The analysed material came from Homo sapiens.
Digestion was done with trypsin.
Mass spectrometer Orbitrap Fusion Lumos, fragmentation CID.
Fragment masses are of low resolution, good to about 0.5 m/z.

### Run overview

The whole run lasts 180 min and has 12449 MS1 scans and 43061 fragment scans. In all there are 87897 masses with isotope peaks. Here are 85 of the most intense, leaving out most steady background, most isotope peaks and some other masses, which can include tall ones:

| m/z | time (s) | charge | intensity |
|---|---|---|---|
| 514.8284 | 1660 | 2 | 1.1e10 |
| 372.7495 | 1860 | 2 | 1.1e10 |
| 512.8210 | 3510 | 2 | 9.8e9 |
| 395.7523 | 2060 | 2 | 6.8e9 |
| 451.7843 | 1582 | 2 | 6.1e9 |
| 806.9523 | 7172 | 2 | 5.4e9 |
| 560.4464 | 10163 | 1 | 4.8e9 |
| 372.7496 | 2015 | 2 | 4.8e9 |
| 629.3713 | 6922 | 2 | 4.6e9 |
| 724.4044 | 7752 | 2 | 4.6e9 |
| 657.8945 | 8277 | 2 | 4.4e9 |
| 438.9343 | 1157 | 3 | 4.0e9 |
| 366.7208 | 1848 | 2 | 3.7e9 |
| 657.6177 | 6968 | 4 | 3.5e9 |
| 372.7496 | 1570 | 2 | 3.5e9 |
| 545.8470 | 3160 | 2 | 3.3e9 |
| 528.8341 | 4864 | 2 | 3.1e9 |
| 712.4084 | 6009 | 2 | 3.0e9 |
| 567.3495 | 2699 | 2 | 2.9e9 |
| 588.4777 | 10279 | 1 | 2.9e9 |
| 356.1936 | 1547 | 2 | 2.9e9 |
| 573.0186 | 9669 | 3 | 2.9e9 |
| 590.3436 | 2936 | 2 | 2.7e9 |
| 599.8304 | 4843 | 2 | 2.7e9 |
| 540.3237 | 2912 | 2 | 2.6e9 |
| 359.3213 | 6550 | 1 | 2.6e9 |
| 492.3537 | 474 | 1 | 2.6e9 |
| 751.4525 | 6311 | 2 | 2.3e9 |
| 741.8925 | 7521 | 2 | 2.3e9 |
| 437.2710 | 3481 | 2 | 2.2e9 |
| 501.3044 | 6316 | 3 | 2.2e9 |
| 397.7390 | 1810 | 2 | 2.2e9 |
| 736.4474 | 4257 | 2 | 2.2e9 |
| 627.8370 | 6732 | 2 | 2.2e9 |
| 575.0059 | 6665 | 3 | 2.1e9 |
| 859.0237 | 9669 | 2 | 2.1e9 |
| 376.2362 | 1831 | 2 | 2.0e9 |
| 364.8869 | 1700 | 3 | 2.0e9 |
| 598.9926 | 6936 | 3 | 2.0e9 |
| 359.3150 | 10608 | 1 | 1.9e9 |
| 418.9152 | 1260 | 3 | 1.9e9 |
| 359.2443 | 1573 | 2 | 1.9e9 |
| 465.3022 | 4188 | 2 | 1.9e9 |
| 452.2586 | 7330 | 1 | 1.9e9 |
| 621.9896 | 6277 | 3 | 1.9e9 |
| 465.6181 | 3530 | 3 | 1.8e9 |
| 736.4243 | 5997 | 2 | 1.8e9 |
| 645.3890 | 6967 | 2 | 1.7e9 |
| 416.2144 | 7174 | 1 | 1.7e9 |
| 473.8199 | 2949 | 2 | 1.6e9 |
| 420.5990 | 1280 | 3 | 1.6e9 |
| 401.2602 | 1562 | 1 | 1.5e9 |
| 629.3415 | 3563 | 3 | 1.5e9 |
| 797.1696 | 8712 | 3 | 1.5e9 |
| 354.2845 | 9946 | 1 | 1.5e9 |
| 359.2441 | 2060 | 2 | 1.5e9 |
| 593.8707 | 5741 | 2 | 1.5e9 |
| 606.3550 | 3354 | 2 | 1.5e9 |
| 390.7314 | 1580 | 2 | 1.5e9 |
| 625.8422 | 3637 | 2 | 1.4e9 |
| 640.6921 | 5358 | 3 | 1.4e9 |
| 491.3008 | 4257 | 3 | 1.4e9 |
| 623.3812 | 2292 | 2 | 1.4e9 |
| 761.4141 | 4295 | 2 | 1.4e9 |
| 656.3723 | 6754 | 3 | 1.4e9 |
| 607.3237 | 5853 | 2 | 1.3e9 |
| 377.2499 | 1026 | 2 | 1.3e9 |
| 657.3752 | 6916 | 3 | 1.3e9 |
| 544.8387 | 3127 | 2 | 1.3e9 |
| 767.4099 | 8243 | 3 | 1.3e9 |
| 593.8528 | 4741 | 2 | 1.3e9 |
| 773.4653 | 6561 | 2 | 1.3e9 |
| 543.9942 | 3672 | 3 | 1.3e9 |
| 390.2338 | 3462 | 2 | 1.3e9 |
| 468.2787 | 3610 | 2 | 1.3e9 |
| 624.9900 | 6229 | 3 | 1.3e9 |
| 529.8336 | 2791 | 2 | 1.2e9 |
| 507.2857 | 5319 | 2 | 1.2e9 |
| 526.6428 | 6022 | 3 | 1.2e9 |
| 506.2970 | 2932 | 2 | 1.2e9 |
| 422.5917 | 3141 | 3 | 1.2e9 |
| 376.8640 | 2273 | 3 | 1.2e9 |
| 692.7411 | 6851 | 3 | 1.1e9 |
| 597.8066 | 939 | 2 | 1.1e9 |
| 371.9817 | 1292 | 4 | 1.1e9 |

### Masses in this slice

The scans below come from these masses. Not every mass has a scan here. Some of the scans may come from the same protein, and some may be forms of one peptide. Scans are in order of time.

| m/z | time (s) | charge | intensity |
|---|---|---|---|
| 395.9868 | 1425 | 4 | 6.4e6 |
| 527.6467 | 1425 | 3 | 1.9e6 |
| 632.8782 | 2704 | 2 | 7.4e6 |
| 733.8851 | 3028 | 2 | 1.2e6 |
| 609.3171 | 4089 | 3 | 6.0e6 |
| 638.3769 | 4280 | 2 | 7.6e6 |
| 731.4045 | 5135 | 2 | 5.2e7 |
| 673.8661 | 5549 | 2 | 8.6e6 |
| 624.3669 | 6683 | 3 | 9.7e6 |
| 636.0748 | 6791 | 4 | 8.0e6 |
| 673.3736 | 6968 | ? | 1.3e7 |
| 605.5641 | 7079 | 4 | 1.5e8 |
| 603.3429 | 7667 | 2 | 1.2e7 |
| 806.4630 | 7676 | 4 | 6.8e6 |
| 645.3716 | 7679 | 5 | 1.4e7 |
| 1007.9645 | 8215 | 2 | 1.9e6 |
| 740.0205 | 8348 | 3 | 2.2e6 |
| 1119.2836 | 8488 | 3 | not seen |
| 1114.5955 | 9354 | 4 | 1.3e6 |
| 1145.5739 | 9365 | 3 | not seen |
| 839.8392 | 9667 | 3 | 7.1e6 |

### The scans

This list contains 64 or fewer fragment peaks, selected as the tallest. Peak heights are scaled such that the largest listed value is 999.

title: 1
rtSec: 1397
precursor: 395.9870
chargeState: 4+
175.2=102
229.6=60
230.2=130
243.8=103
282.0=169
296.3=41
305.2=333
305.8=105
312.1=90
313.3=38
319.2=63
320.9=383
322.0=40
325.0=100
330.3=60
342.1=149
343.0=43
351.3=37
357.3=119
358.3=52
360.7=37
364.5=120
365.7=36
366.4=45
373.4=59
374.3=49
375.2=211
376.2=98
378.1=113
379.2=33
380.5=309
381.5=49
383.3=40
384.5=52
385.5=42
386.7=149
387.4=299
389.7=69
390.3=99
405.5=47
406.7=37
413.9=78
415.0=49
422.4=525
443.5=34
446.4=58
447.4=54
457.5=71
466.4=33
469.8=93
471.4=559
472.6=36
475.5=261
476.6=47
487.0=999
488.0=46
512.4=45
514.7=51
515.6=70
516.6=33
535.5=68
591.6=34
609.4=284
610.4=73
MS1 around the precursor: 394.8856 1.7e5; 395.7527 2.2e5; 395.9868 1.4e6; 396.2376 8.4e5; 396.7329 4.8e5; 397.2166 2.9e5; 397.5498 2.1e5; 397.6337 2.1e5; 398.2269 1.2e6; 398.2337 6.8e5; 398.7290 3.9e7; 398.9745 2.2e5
Sequence: [TMT6plex]-QQK[TMT6plex]EPLSHR
Probability: 0.99
Source protein: Formin-binding protein 1 (FNBP1, Q96RU3)
Ions assigned: b4++ 487.0 | b3++ 422.4 | y5++ 305.2 | y5 609.4 | y1 175.2 | b8+++ 469.8 | y2 312.1 | y5 isotope 610.4 | y4 512.4

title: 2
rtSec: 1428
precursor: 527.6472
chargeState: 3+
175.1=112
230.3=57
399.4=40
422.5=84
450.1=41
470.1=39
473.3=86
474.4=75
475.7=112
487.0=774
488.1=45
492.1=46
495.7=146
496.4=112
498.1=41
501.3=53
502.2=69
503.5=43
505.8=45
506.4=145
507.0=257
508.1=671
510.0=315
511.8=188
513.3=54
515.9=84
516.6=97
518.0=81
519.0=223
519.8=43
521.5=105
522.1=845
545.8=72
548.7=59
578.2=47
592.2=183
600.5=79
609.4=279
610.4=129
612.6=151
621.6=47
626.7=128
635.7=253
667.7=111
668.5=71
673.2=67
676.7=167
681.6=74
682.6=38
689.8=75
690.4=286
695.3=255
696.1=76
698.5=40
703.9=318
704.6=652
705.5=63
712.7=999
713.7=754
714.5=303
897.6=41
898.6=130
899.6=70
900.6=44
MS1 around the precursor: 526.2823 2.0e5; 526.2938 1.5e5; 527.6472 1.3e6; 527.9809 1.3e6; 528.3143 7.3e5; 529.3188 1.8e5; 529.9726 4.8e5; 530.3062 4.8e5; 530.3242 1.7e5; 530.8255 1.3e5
The same neutral mass as scan 1, at another charge. Shared peaks include scan 1's b3++, b4++, y1 and y5.
Sequence: [TMT6plex]-QQK[TMT6plex]EPLSHR
Probability: 0.99
Source protein: Formin-binding protein 1 (FNBP1, Q96RU3)
Ions assigned: b4++ 487.0 | b8++ 703.9 | y5 609.4 | b7++ 635.7 | b6++ 592.2 | y8++ 612.6 | y5 isotope 610.4 | y1 175.1 | b3++ 422.5 | y3 399.4

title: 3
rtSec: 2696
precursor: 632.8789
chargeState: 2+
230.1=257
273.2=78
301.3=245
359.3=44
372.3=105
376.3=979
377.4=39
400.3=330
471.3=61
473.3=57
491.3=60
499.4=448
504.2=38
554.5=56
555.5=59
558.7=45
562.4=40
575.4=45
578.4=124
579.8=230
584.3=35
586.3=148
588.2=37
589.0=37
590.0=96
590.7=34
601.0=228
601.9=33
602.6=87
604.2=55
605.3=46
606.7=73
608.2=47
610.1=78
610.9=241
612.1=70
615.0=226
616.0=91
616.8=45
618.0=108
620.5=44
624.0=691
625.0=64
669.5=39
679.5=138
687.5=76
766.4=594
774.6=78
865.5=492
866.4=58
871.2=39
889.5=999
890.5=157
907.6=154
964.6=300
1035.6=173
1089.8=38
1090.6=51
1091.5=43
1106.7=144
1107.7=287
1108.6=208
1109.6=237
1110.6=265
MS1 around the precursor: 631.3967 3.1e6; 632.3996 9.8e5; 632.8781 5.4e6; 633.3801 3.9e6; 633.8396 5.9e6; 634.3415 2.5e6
Sequence: [TMT6plex]-AVVSTSDK[TMT6plex]
Probability: 0.99
Source protein: Receptor-type tyrosine-protein phosphatase epsilon (PTPRE, P23469)
Ions assigned: b7 889.5 | y1 376.3 | p-H2O++ 624.0 | y5 766.4 | y6 865.5 | b3 499.4 | b2 400.3 | y7 964.6 | b1 301.3 | b7 isotope 890.5 | b4 586.3 | y4 679.5 | y3 578.4 | a2 372.3 | a1 273.2 | b6 774.6 | b5 687.5 | a3 471.3 | y2 491.3 | y6 isotope 866.4 | y2-H2O 473.3 | y1-NH3 359.3 | b5-H2O 669.5 | y1 isotope 377.4

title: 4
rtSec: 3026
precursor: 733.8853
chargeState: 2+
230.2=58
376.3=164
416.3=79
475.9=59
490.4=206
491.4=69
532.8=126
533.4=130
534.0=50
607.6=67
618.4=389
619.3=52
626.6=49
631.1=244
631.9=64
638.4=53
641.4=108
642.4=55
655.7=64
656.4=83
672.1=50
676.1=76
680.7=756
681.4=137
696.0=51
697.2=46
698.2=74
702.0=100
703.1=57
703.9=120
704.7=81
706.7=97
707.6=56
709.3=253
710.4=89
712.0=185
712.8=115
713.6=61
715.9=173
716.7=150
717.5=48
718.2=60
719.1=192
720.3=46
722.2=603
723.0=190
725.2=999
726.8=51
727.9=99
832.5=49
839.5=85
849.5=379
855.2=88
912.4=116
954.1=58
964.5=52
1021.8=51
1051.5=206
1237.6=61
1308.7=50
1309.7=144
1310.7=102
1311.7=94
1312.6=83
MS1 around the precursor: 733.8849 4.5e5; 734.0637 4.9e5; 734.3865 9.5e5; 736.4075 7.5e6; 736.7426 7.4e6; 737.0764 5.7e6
Sequence: [TMT6plex]-WSDNQSSGK[TMT6plex]
Probability: 0.80
Source protein: Ribonuclease 3 (DROSHA, Q9NRR4), if the peptide is right
Ions assigned: p-H2O++ 725.2 | b3 618.4 | y6 849.5 | y8 1051.5 | y1 376.3 | y7 964.5 | b3 isotope 619.3

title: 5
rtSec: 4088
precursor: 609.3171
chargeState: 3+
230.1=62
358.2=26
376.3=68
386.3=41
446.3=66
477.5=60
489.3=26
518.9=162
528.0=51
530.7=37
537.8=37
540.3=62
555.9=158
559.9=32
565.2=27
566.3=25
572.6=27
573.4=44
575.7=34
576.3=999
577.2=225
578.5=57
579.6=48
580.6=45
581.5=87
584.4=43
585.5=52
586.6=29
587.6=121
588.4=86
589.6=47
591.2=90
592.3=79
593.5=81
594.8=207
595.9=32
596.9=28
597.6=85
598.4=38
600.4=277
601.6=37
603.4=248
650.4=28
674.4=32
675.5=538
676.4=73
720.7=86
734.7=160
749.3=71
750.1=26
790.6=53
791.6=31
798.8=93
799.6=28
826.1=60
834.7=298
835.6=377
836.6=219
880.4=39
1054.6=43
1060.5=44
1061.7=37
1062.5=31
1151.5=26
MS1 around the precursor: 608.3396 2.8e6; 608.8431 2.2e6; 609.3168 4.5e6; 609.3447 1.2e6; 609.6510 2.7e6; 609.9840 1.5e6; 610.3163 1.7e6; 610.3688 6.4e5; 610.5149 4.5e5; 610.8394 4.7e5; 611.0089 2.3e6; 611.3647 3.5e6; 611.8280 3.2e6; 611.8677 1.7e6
Sequence: [TMT6plex]-EC[Carbamidomethyl]MVMRDPTTK[TMT6plex]
Probability: 0.99
Source protein: RNA-binding protein Musashi homolog 2 (MSI2, Q96DH6)
Ions assigned: b7++ 576.3 | y4 or b9++ 675.5 | p-H2O+++ 603.4 | b6++ 518.9 | y10++ 734.7 | b4 749.3 | y1 376.3 | y2 477.5 | y3 578.5 | y5 790.6 | b5 880.4 | y5 isotope 791.6 | b3 650.4 | b7 1151.5 | y1-H2O 358.2 | b4 isotope 750.1

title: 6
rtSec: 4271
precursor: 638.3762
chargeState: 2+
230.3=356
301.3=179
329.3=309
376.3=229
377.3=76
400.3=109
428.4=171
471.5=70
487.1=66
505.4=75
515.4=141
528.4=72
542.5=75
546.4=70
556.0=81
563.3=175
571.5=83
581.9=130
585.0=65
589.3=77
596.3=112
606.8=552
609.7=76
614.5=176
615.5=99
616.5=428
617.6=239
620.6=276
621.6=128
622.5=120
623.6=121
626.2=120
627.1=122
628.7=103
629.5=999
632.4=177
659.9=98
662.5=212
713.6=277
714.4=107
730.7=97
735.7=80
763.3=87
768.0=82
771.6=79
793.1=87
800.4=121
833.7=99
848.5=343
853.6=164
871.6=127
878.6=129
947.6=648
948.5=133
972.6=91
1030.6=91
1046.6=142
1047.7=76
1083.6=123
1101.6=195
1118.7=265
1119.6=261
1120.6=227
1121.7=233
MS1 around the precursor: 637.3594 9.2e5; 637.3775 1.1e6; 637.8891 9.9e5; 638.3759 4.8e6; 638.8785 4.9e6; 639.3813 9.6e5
Sequence: [TMT6plex]-VVSVVSATER
Probability: 0.99
Source protein: AT-rich interactive domain-containing protein 4A (ARID4A, P29374)
Ions assigned: p-H2O++ 629.5 | y9 947.6 | y8 848.5 | b1 329.3 | b5 713.6 | y6 662.5 | b9 1101.6 | a1 301.3 | b4 614.5 | y5 563.3 | b2 428.4 | b7-H2O 853.6 | b3 515.4 | y9 isotope 948.5 | b7 871.6 | b9-H2O 1083.6 | b6 800.4 | a2 400.3 | b5 isotope 714.4 | b8 972.6 | y5-NH3 546.4

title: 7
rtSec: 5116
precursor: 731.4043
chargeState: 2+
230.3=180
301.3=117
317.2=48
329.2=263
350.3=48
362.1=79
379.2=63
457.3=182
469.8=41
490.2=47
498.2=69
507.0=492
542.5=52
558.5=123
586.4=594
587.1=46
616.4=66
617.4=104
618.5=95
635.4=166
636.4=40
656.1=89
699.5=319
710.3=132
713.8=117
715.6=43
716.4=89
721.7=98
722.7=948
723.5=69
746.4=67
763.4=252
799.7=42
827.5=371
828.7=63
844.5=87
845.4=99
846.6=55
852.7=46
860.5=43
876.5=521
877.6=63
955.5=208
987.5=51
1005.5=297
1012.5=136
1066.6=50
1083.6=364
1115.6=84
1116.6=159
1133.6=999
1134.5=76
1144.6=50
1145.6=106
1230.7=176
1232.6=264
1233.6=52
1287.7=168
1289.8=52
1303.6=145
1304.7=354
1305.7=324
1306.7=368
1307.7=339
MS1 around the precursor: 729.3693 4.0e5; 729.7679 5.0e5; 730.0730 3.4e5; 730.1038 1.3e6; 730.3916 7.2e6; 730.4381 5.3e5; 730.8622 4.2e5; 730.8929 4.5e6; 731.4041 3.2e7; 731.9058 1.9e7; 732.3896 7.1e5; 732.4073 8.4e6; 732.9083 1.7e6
Sequence: [TMT6plex]-VQELQQGAFGR
Probability: 0.99
Source protein: ATP-dependent RNA helicase DDX54 (DDX54, Q8TDD1)
Ions assigned: y10 1133.6 | p-H2O++ 722.7 | b3 586.4 | y8 876.5 | b5 827.5 | b8 1083.6 | b4 699.5 | y9 1005.5 | b1 329.2 | y7 763.4 | b6 955.5 | b2 457.3 | b9 1230.7 | b10 1287.7 | y6 635.4 | y10-NH3 1116.6 | b7 1012.5 | a3 or y10-H2O++ 558.5 | a1 301.3 | y6-H2O 617.4 | y10-H2O 1115.6 | y10 isotope 1134.5 | y7-NH3 746.4 | y3 379.2 | b5 isotope 828.7 | y8 isotope 877.6 | y9-H2O 987.5 | b8-NH3 1066.6 | y5-NH3 490.2 | y6 isotope 636.4

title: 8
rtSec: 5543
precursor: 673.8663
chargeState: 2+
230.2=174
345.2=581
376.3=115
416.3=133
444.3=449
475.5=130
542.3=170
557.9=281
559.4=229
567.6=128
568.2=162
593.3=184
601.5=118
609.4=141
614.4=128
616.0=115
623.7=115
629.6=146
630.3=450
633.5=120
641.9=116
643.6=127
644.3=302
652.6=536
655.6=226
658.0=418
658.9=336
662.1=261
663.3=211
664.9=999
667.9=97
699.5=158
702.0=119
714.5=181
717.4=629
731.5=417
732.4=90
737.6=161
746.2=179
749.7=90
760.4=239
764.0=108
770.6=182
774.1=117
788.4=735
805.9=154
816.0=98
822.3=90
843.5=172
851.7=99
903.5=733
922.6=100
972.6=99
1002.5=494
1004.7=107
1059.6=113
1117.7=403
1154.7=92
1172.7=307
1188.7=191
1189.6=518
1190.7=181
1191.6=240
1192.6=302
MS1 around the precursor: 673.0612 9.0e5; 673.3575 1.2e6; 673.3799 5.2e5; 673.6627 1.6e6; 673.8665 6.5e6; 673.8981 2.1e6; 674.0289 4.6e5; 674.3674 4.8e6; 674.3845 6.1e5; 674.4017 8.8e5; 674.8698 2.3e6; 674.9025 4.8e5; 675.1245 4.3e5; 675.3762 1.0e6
Sequence: [TMT6plex]-DVWSAPSSLR
Probability: 0.99
Source protein: Ubiquitin carboxyl-terminal hydrolase 43 (USP43, Q70EL4)
Ions assigned: p-H2O++ 664.9 | b5 788.4 | y8 903.5 | y7 or b4 717.4 | b1 345.2 | y9 1002.5 | y6 or b3 630.3 | b2 444.3 | b9 1172.7 | a5 760.4 | y5 559.4 | y5-NH3 542.3 | a2 416.3 | b8 1059.6 | b7 972.6 | b9-H2O 1154.7

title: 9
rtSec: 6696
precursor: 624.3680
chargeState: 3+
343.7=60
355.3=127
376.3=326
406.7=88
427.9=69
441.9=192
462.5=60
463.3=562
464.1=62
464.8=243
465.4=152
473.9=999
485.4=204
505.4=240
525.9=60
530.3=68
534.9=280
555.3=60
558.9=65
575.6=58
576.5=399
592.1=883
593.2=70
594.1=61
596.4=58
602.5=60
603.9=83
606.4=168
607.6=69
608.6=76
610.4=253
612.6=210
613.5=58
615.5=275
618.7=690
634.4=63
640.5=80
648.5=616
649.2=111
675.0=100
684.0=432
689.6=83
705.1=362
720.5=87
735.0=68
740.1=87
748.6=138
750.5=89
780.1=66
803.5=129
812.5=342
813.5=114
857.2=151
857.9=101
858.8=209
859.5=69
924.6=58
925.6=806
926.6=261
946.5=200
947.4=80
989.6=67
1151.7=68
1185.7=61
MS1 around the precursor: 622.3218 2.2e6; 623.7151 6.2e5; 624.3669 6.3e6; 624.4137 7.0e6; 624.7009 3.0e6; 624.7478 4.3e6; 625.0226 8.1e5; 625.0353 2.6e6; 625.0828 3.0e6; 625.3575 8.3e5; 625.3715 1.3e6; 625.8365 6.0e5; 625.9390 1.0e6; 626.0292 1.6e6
Sequence: [TMT6plex]-QVILELPEQSEK[TMT6plex]
Probability: 0.99
Source protein: Differentially expressed in FDCP 8 homolog (DEF8, Q6ZN54)
Ions assigned: y6++ 473.9 | b6 925.6 | p-H2O+++ 618.7 | b6++ 463.3 | b10++ 684.0 | b8++ 576.5 | b5 812.5 | y1 376.3 | b6 isotope 926.6 | y6-H2O++ 464.8 | y2 505.4 | y6 946.5 | b11++ or y11-H2O++ 748.6 | b5 isotope 813.5 | b10-H2O++ 675.0 | b5++ 406.7 | y4 720.5 | y6 isotope 947.4 | b9++ 640.5 | b8 1151.7 | y7++ 530.3

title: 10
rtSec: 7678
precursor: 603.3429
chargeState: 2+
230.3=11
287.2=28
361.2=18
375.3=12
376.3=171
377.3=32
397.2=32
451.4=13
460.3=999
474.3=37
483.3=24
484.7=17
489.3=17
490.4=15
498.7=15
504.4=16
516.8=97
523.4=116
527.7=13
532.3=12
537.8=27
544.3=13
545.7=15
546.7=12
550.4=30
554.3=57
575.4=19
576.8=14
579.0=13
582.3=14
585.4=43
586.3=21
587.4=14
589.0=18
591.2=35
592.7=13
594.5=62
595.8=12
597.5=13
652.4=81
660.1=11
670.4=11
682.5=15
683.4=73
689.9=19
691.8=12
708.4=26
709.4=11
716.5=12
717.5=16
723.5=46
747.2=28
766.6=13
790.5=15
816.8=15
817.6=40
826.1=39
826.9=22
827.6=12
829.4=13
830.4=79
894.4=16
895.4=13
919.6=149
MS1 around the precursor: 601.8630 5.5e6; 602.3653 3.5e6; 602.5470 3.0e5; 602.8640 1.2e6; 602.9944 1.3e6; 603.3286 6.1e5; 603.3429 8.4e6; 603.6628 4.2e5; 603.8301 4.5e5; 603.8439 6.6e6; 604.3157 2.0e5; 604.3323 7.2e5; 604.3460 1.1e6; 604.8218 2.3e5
Sequence: [Acetyl]-MIPVAEFK[TMT6plex]
Probability: 0.99
Source protein: Volume-regulated anion channel subunit LRRC8E (LRRC8E, Q6NSJ5)
Ions assigned: y6++ 460.3 | y1 376.3 | y6 919.6 | y2 523.4 | y7++ 516.8 | y3 652.4 | b7 830.4 | b6 683.4 | p-H2O++ 594.5 | b5 554.3 | y4 723.5 | y1 isotope 377.3 | b2 287.2 | b4 483.3

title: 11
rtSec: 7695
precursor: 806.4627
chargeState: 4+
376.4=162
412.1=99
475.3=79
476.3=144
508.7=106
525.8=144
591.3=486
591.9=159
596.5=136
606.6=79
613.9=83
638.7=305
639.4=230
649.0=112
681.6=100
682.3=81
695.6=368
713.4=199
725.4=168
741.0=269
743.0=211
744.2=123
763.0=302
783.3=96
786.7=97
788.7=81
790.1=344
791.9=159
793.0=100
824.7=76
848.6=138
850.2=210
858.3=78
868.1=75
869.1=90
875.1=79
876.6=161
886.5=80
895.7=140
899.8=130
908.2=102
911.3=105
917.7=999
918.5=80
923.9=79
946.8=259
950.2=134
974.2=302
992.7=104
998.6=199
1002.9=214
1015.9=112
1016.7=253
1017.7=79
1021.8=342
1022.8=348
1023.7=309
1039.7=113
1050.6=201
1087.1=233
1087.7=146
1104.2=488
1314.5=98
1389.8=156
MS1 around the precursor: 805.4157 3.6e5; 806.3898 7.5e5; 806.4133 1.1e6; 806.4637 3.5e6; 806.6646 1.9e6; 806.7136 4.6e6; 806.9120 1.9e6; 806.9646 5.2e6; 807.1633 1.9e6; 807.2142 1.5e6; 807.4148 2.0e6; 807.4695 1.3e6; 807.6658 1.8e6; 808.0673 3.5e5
Sequence: [TMT6plex]-GHRIEEVPELPLVVEDK[TMT6plex]VEGYK[TMT6plex]
Probability: 0.99
Source protein: Large ribosomal subunit protein uL4 (RPL4, P36578)
Ions assigned: y12++ 917.7 | y6++ 591.3 | b10++ 695.6 | b16++ 1021.8 | b9++ 638.7 | y9++ 763.0 | y13++ 974.2 | y15++ 1087.1 | b13++ 850.2 | b7 1050.6 | y8++ 713.4 | y4 725.4 | y1 376.4 | b10 1389.8 | b6++ 476.3 | b7++ 525.8 | b20+++ 895.7 | y3 596.5 | b21+++ 950.2 | b14++ 899.8 | y7++ 649.0 | b16+++ 681.6 | b5++ 412.1 | b19++ 1314.5 | y11++ 869.1 | y5 824.7

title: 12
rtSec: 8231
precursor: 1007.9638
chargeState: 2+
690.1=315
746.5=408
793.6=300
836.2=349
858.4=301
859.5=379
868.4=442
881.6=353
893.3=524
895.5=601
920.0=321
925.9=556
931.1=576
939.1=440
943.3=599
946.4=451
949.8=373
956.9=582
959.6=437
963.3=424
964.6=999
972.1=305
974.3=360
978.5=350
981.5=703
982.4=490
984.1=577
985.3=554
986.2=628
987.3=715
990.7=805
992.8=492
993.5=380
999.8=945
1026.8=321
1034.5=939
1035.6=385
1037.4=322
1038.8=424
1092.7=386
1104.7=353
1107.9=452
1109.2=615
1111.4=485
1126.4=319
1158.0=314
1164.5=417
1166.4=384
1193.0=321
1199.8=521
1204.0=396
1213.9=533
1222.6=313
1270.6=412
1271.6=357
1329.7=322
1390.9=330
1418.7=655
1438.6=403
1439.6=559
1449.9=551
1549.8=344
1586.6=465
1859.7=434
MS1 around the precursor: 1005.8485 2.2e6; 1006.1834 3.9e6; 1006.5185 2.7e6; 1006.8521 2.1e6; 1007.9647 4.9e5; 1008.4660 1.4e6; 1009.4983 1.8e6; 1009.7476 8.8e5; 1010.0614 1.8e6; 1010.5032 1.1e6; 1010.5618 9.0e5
Sequence: [TMT6plex]-AEFYQIC[Carbamidomethyl]EFMYER
Probability: 0.90
Source protein: Vacuolar protein sorting-associated protein 8 homolog (VPS8, Q8N3P4)
Ions assigned: y7 1034.5 | b6 981.5 | b6 isotope 982.4 | b5 868.4 | b8 1270.6 | y10 1438.6 | y7 isotope 1035.6 | b8 isotope 1271.6 | y11++ 793.6

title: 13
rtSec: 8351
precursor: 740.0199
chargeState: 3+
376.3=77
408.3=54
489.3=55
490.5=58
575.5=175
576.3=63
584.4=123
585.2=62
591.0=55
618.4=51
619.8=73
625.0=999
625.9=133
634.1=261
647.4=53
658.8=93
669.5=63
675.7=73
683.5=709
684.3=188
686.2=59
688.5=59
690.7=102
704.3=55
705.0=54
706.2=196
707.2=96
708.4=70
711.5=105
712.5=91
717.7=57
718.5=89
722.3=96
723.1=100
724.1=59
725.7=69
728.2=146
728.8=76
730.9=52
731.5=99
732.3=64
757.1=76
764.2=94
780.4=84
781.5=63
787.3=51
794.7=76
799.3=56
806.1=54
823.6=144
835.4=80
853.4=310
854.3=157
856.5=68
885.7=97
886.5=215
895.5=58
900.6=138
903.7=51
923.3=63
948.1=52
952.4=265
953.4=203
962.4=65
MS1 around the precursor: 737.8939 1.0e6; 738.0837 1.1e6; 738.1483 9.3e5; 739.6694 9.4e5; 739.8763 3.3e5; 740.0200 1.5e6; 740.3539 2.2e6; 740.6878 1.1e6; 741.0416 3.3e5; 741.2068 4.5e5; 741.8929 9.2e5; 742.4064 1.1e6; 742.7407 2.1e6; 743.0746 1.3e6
Sequence: [TMT6plex]-LTDASWYTVVFDDGDER
Probability: 0.90
Source protein: AT-rich interactive domain-containing protein 4A (ARID4A, P29374)
Ions assigned: b9-H2O++ 625.0 | b10++ 683.5 | y7 853.4 | y8 952.4 | b9++ 634.1 | y8 isotope 953.4 | y6 706.2 | b8-H2O++ 575.5 | y7 isotope 854.3 | b14++ 900.6 | b8++ 584.4 | y6 isotope 707.2

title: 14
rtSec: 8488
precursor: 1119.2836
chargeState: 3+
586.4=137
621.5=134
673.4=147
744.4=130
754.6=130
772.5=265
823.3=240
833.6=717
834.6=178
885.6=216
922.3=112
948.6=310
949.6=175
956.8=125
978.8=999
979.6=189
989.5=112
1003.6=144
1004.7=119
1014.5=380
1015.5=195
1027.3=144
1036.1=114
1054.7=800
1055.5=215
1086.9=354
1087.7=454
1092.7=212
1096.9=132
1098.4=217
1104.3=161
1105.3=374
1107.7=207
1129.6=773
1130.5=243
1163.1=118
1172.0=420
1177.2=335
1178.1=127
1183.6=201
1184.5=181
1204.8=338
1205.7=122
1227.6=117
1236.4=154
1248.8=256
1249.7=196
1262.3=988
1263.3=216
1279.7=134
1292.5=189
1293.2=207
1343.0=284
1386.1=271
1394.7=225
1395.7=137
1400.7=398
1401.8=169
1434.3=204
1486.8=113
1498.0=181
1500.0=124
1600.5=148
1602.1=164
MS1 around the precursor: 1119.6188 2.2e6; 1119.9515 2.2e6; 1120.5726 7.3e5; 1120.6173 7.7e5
Sequence: [TMT6plex]-DQLSVLEN[Deamidated]GVDIVVGTPGRLDDLVSTGK[TMT6plex]
Probability: 0.95
Source protein: ATP-dependent RNA helicase DDX1 (DDX1, Q92499)
Ions assigned: y17++ 978.8 | b22++ 1262.3 | b8 1129.6 | y6 833.6 | y21++ 1172.0 | b11 1400.7 | b7 1014.5 | y20-H2O++ 1105.3 | b21++ 1204.8 | y7 948.6 | y25++ 1386.1 | b5 772.5 | b8 isotope 1130.5 | y14++ 823.3 | b6 885.6 | b7 isotope 1015.5 | y6 isotope 834.6 | y7 isotope 949.6 | b11 isotope 1401.8 | y22++ 1236.4 | b4 673.4 | y18-H2O++ 1027.3 | b18-H2O++ 1003.6 | b3 586.4 | y4 621.5 | b5-H2O 754.6 | y18++ 1036.1 | y12 1486.8 | y16++ 922.3

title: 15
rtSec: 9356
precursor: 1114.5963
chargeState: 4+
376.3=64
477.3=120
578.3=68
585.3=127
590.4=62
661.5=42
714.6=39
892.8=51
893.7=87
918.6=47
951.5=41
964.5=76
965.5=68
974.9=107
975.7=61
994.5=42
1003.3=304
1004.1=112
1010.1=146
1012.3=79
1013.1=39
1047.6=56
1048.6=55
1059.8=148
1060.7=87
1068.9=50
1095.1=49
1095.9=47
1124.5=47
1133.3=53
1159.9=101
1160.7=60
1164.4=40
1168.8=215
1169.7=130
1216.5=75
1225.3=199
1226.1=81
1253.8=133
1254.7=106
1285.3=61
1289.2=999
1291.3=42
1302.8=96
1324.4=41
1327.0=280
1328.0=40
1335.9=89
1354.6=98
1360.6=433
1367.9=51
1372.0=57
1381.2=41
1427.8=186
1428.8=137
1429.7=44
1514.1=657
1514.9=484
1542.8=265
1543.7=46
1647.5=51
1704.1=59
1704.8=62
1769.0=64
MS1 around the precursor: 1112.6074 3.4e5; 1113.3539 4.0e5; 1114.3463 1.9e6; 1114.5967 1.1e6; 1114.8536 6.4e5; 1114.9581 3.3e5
Sequence: M[Oxidation]RGPEPGPQPTMEGDVLDTLEALGYK[TMT6plex]GPLLEEQALTK[TMT6plex]
Probability: 0.55
Not ruled out: MRGPEPGPQPTM[Oxidation]EGDVLDTLEALGYK[TMT6plex]GPLLEEQALTK[TMT6plex], probability 0.35
The peaks do not settle the modification site.
Source protein: Protein FAM98B (FAM98B, Q52LJ0)
Ions assigned (top candidate): b34+++ 1289.2 | b36+++ 1360.6 | y14++ 1003.3 | b25-H2O++ or b35+++ 1327.0 | y11 1427.8 | y15++ 1059.8 | y11 isotope 1428.8 | y2 477.3 | b19-H2O++ 1004.1 | y13++ 974.9 | y17++ 1159.9 | b25++ 1335.9 | y18++ 1216.5 | y1 376.3 | y3 590.4 | y7 1047.6 | y16++ 1095.1 | y6 918.6 | y4 661.5 | y20++ 1324.4 | b11 1164.4 | y11++ 714.6

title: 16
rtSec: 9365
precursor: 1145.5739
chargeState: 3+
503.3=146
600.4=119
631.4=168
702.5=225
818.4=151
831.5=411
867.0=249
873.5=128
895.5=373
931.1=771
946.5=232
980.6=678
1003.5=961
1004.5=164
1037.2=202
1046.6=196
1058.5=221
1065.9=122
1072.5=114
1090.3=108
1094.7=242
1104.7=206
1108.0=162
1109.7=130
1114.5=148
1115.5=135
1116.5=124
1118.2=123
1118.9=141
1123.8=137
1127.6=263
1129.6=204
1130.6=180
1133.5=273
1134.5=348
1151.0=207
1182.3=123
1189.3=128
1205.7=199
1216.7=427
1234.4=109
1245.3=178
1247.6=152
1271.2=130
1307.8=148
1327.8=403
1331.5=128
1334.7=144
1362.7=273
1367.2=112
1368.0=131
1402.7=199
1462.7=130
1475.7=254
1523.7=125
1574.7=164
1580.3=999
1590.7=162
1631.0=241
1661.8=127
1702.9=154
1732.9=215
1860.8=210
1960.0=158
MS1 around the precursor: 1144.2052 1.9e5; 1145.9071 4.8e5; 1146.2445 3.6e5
Sequence: [TMT6plex]-GLSISGEGGAFEQQAAGAVLDLMGDEAQNLTR
Probability: 0.99
Source protein: ATP-dependent RNA helicase DDX54 (DDX54, Q8TDD1)
Ions assigned: b30++ 1580.3 | y9 1003.5 | b18++ 931.1 | b19++ 980.6 | b23++ 1216.7 | y7 831.5 | b17++ 895.5 | y10 1134.5 | y12 1362.7 | y13 1475.7 | b16++ 867.0 | b21++ 1094.7 | b31++ 1631.0 | y8 946.5 | y6 702.5 | b10 1058.5 | b16 1732.9 | b18 1860.8 | b22++ 1151.0 | b20++ 1037.2 | b11 1205.7 | b27++ 1402.7 | b24++ 1245.3 | y5 631.4 | y9 isotope 1004.5 | y31++ or y14 1574.7 | b14 1590.7 | b19 1960.0 | y16 1702.9 | y11 1247.6 | y4 503.3 | b12 1334.7 | b13 1462.7 | b7 873.5 | y22++ 1189.3 | b15 1661.8 | b29++ 1523.7 | b4 600.4 | b26++ 1367.2

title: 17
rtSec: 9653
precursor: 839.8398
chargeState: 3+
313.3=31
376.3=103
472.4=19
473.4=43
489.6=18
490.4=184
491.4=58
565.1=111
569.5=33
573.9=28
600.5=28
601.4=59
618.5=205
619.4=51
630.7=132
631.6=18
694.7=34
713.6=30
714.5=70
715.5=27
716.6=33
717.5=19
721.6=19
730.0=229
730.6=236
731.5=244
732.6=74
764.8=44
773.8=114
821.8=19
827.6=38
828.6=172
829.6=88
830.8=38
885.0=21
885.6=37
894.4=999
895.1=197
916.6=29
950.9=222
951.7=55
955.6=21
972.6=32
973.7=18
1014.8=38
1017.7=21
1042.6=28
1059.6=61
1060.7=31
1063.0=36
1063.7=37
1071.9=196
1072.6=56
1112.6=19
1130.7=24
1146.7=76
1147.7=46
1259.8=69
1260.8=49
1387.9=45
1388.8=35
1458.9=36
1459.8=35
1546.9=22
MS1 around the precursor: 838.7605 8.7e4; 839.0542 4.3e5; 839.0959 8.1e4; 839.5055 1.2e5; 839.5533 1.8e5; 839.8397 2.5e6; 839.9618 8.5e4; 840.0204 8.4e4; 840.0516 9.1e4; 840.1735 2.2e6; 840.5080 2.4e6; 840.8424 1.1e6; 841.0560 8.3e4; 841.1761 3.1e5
Sequence: [TMT6plex]-LLLFLSTELQASQILQNK[TMT6plex]
Probability: 0.99
Source protein: Protein FAM98B (FAM98B, Q52LJ0)
Ions assigned: b14++ 894.4 | y4 731.5 | b11++ 730.0 | b15++ 950.9 | y3 618.5 | b17++ 1071.9 | y2 490.4 | b13-H2O++ 828.6 | b9++ 630.7 | b12++ 773.8 | y1 376.3 | b8 1146.7 | y4 isotope 732.6 | y4-NH3 714.5 | b9 1259.8 | y7 1059.6 | y3-NH3 601.4 | y2 isotope 491.4 | y3 isotope 619.4 | b9 isotope 1260.8 | b8 isotope 1147.7 | b10 1387.9 | y2-NH3 473.4 | b16++ 1014.8 | y5-NH3 827.6 | b11 1458.9 | b11 isotope 1459.8 | b10 isotope 1388.8 | b10++ 694.7 | b4 716.6 | b3 569.5 | y6 972.6 | y7 isotope 1060.7 | y4-H2O 713.6 | b6 916.6 | y3-H2O 600.5 | y7-NH3 1042.6 | y4-NH3 isotope 715.5 | y8 1130.7 | y6-NH3 955.6 | b7 1017.7 | y2-H2O 472.4 | b4 isotope 717.5 | y6 isotope 973.7

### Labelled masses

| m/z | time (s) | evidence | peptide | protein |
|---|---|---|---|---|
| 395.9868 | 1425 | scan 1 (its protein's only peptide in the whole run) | [TMT6plex]-QQK[TMT6plex]EPLSHR | FNBP1 (rests on one peptide) |
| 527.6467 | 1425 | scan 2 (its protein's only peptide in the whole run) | [TMT6plex]-QQK[TMT6plex]EPLSHR | FNBP1 (rests on one peptide) |
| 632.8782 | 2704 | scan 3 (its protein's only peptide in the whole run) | [TMT6plex]-AVVSTSDK[TMT6plex] | PTPRE (rests on one peptide) |
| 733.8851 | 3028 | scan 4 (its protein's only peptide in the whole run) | [TMT6plex]-WSDNQSSGK[TMT6plex] (uncertain) | DROSHA, if the peptide is right (rests on one peptide) |
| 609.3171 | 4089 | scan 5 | [TMT6plex]-EC[Carbamidomethyl]MVMRDPTTK[TMT6plex] | MSI2 |
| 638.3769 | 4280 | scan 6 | [TMT6plex]-VVSVVSATER | ARID4A |
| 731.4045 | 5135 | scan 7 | [TMT6plex]-VQELQQGAFGR | DDX54 |
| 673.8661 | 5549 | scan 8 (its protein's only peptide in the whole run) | [TMT6plex]-DVWSAPSSLR | USP43 (rests on one peptide) |
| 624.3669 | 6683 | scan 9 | [TMT6plex]-QVILELPEQSEK[TMT6plex] | DEF8 |
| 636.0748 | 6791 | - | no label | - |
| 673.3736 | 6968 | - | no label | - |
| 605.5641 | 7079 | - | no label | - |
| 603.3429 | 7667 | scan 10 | [Acetyl]-MIPVAEFK[TMT6plex] | LRRC8E |
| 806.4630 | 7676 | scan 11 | [TMT6plex]-GHRIEEVPELPLVVEDK[TMT6plex]VEGYK[TMT6plex] | RPL4 |
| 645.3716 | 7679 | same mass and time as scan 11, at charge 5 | [TMT6plex]-GHRIEEVPELPLVVEDK[TMT6plex]VEGYK[TMT6plex] | RPL4 |
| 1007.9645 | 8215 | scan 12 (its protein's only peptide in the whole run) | [TMT6plex]-AEFYQIC[Carbamidomethyl]EFMYER | VPS8 (rests on one peptide) |
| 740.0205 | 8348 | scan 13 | [TMT6plex]-LTDASWYTVVFDDGDER | ARID4A |
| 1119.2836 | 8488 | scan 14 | [TMT6plex]-DQLSVLEN[Deamidated]GVDIVVGTPGRLDDLVSTGK[TMT6plex] | DDX1 |
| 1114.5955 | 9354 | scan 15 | M[Oxidation]RGPEPGPQPTMEGDVLDTLEALGYK[TMT6plex]GPLLEEQALTK[TMT6plex] (site uncertain) | FAM98B |
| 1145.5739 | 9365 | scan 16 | [TMT6plex]-GLSISGEGGAFEQQAAGAVLDLMGDEAQNLTR | DDX54 |
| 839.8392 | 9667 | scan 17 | [TMT6plex]-LLLFLSTELQASQILQNK[TMT6plex] | FAM98B |

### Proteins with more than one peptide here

- Scans 6 and 13: 2 peptides of AT-rich interactive domain-containing protein 4A (ARID4A, P29374). These scans cover residues 83-99 and 178-187 of its 1257 residues.
- Scans 7 and 16: 2 peptides of ATP-dependent RNA helicase DDX54 (DDX54, Q8TDD1). These scans cover residues 694-725 and 858-868 of its 881 residues.
- Scans 15 and 17: 2 peptides of Protein FAM98B (FAM98B, Q52LJ0). These scans cover residues 1-37 and 116-133 of its 433 residues.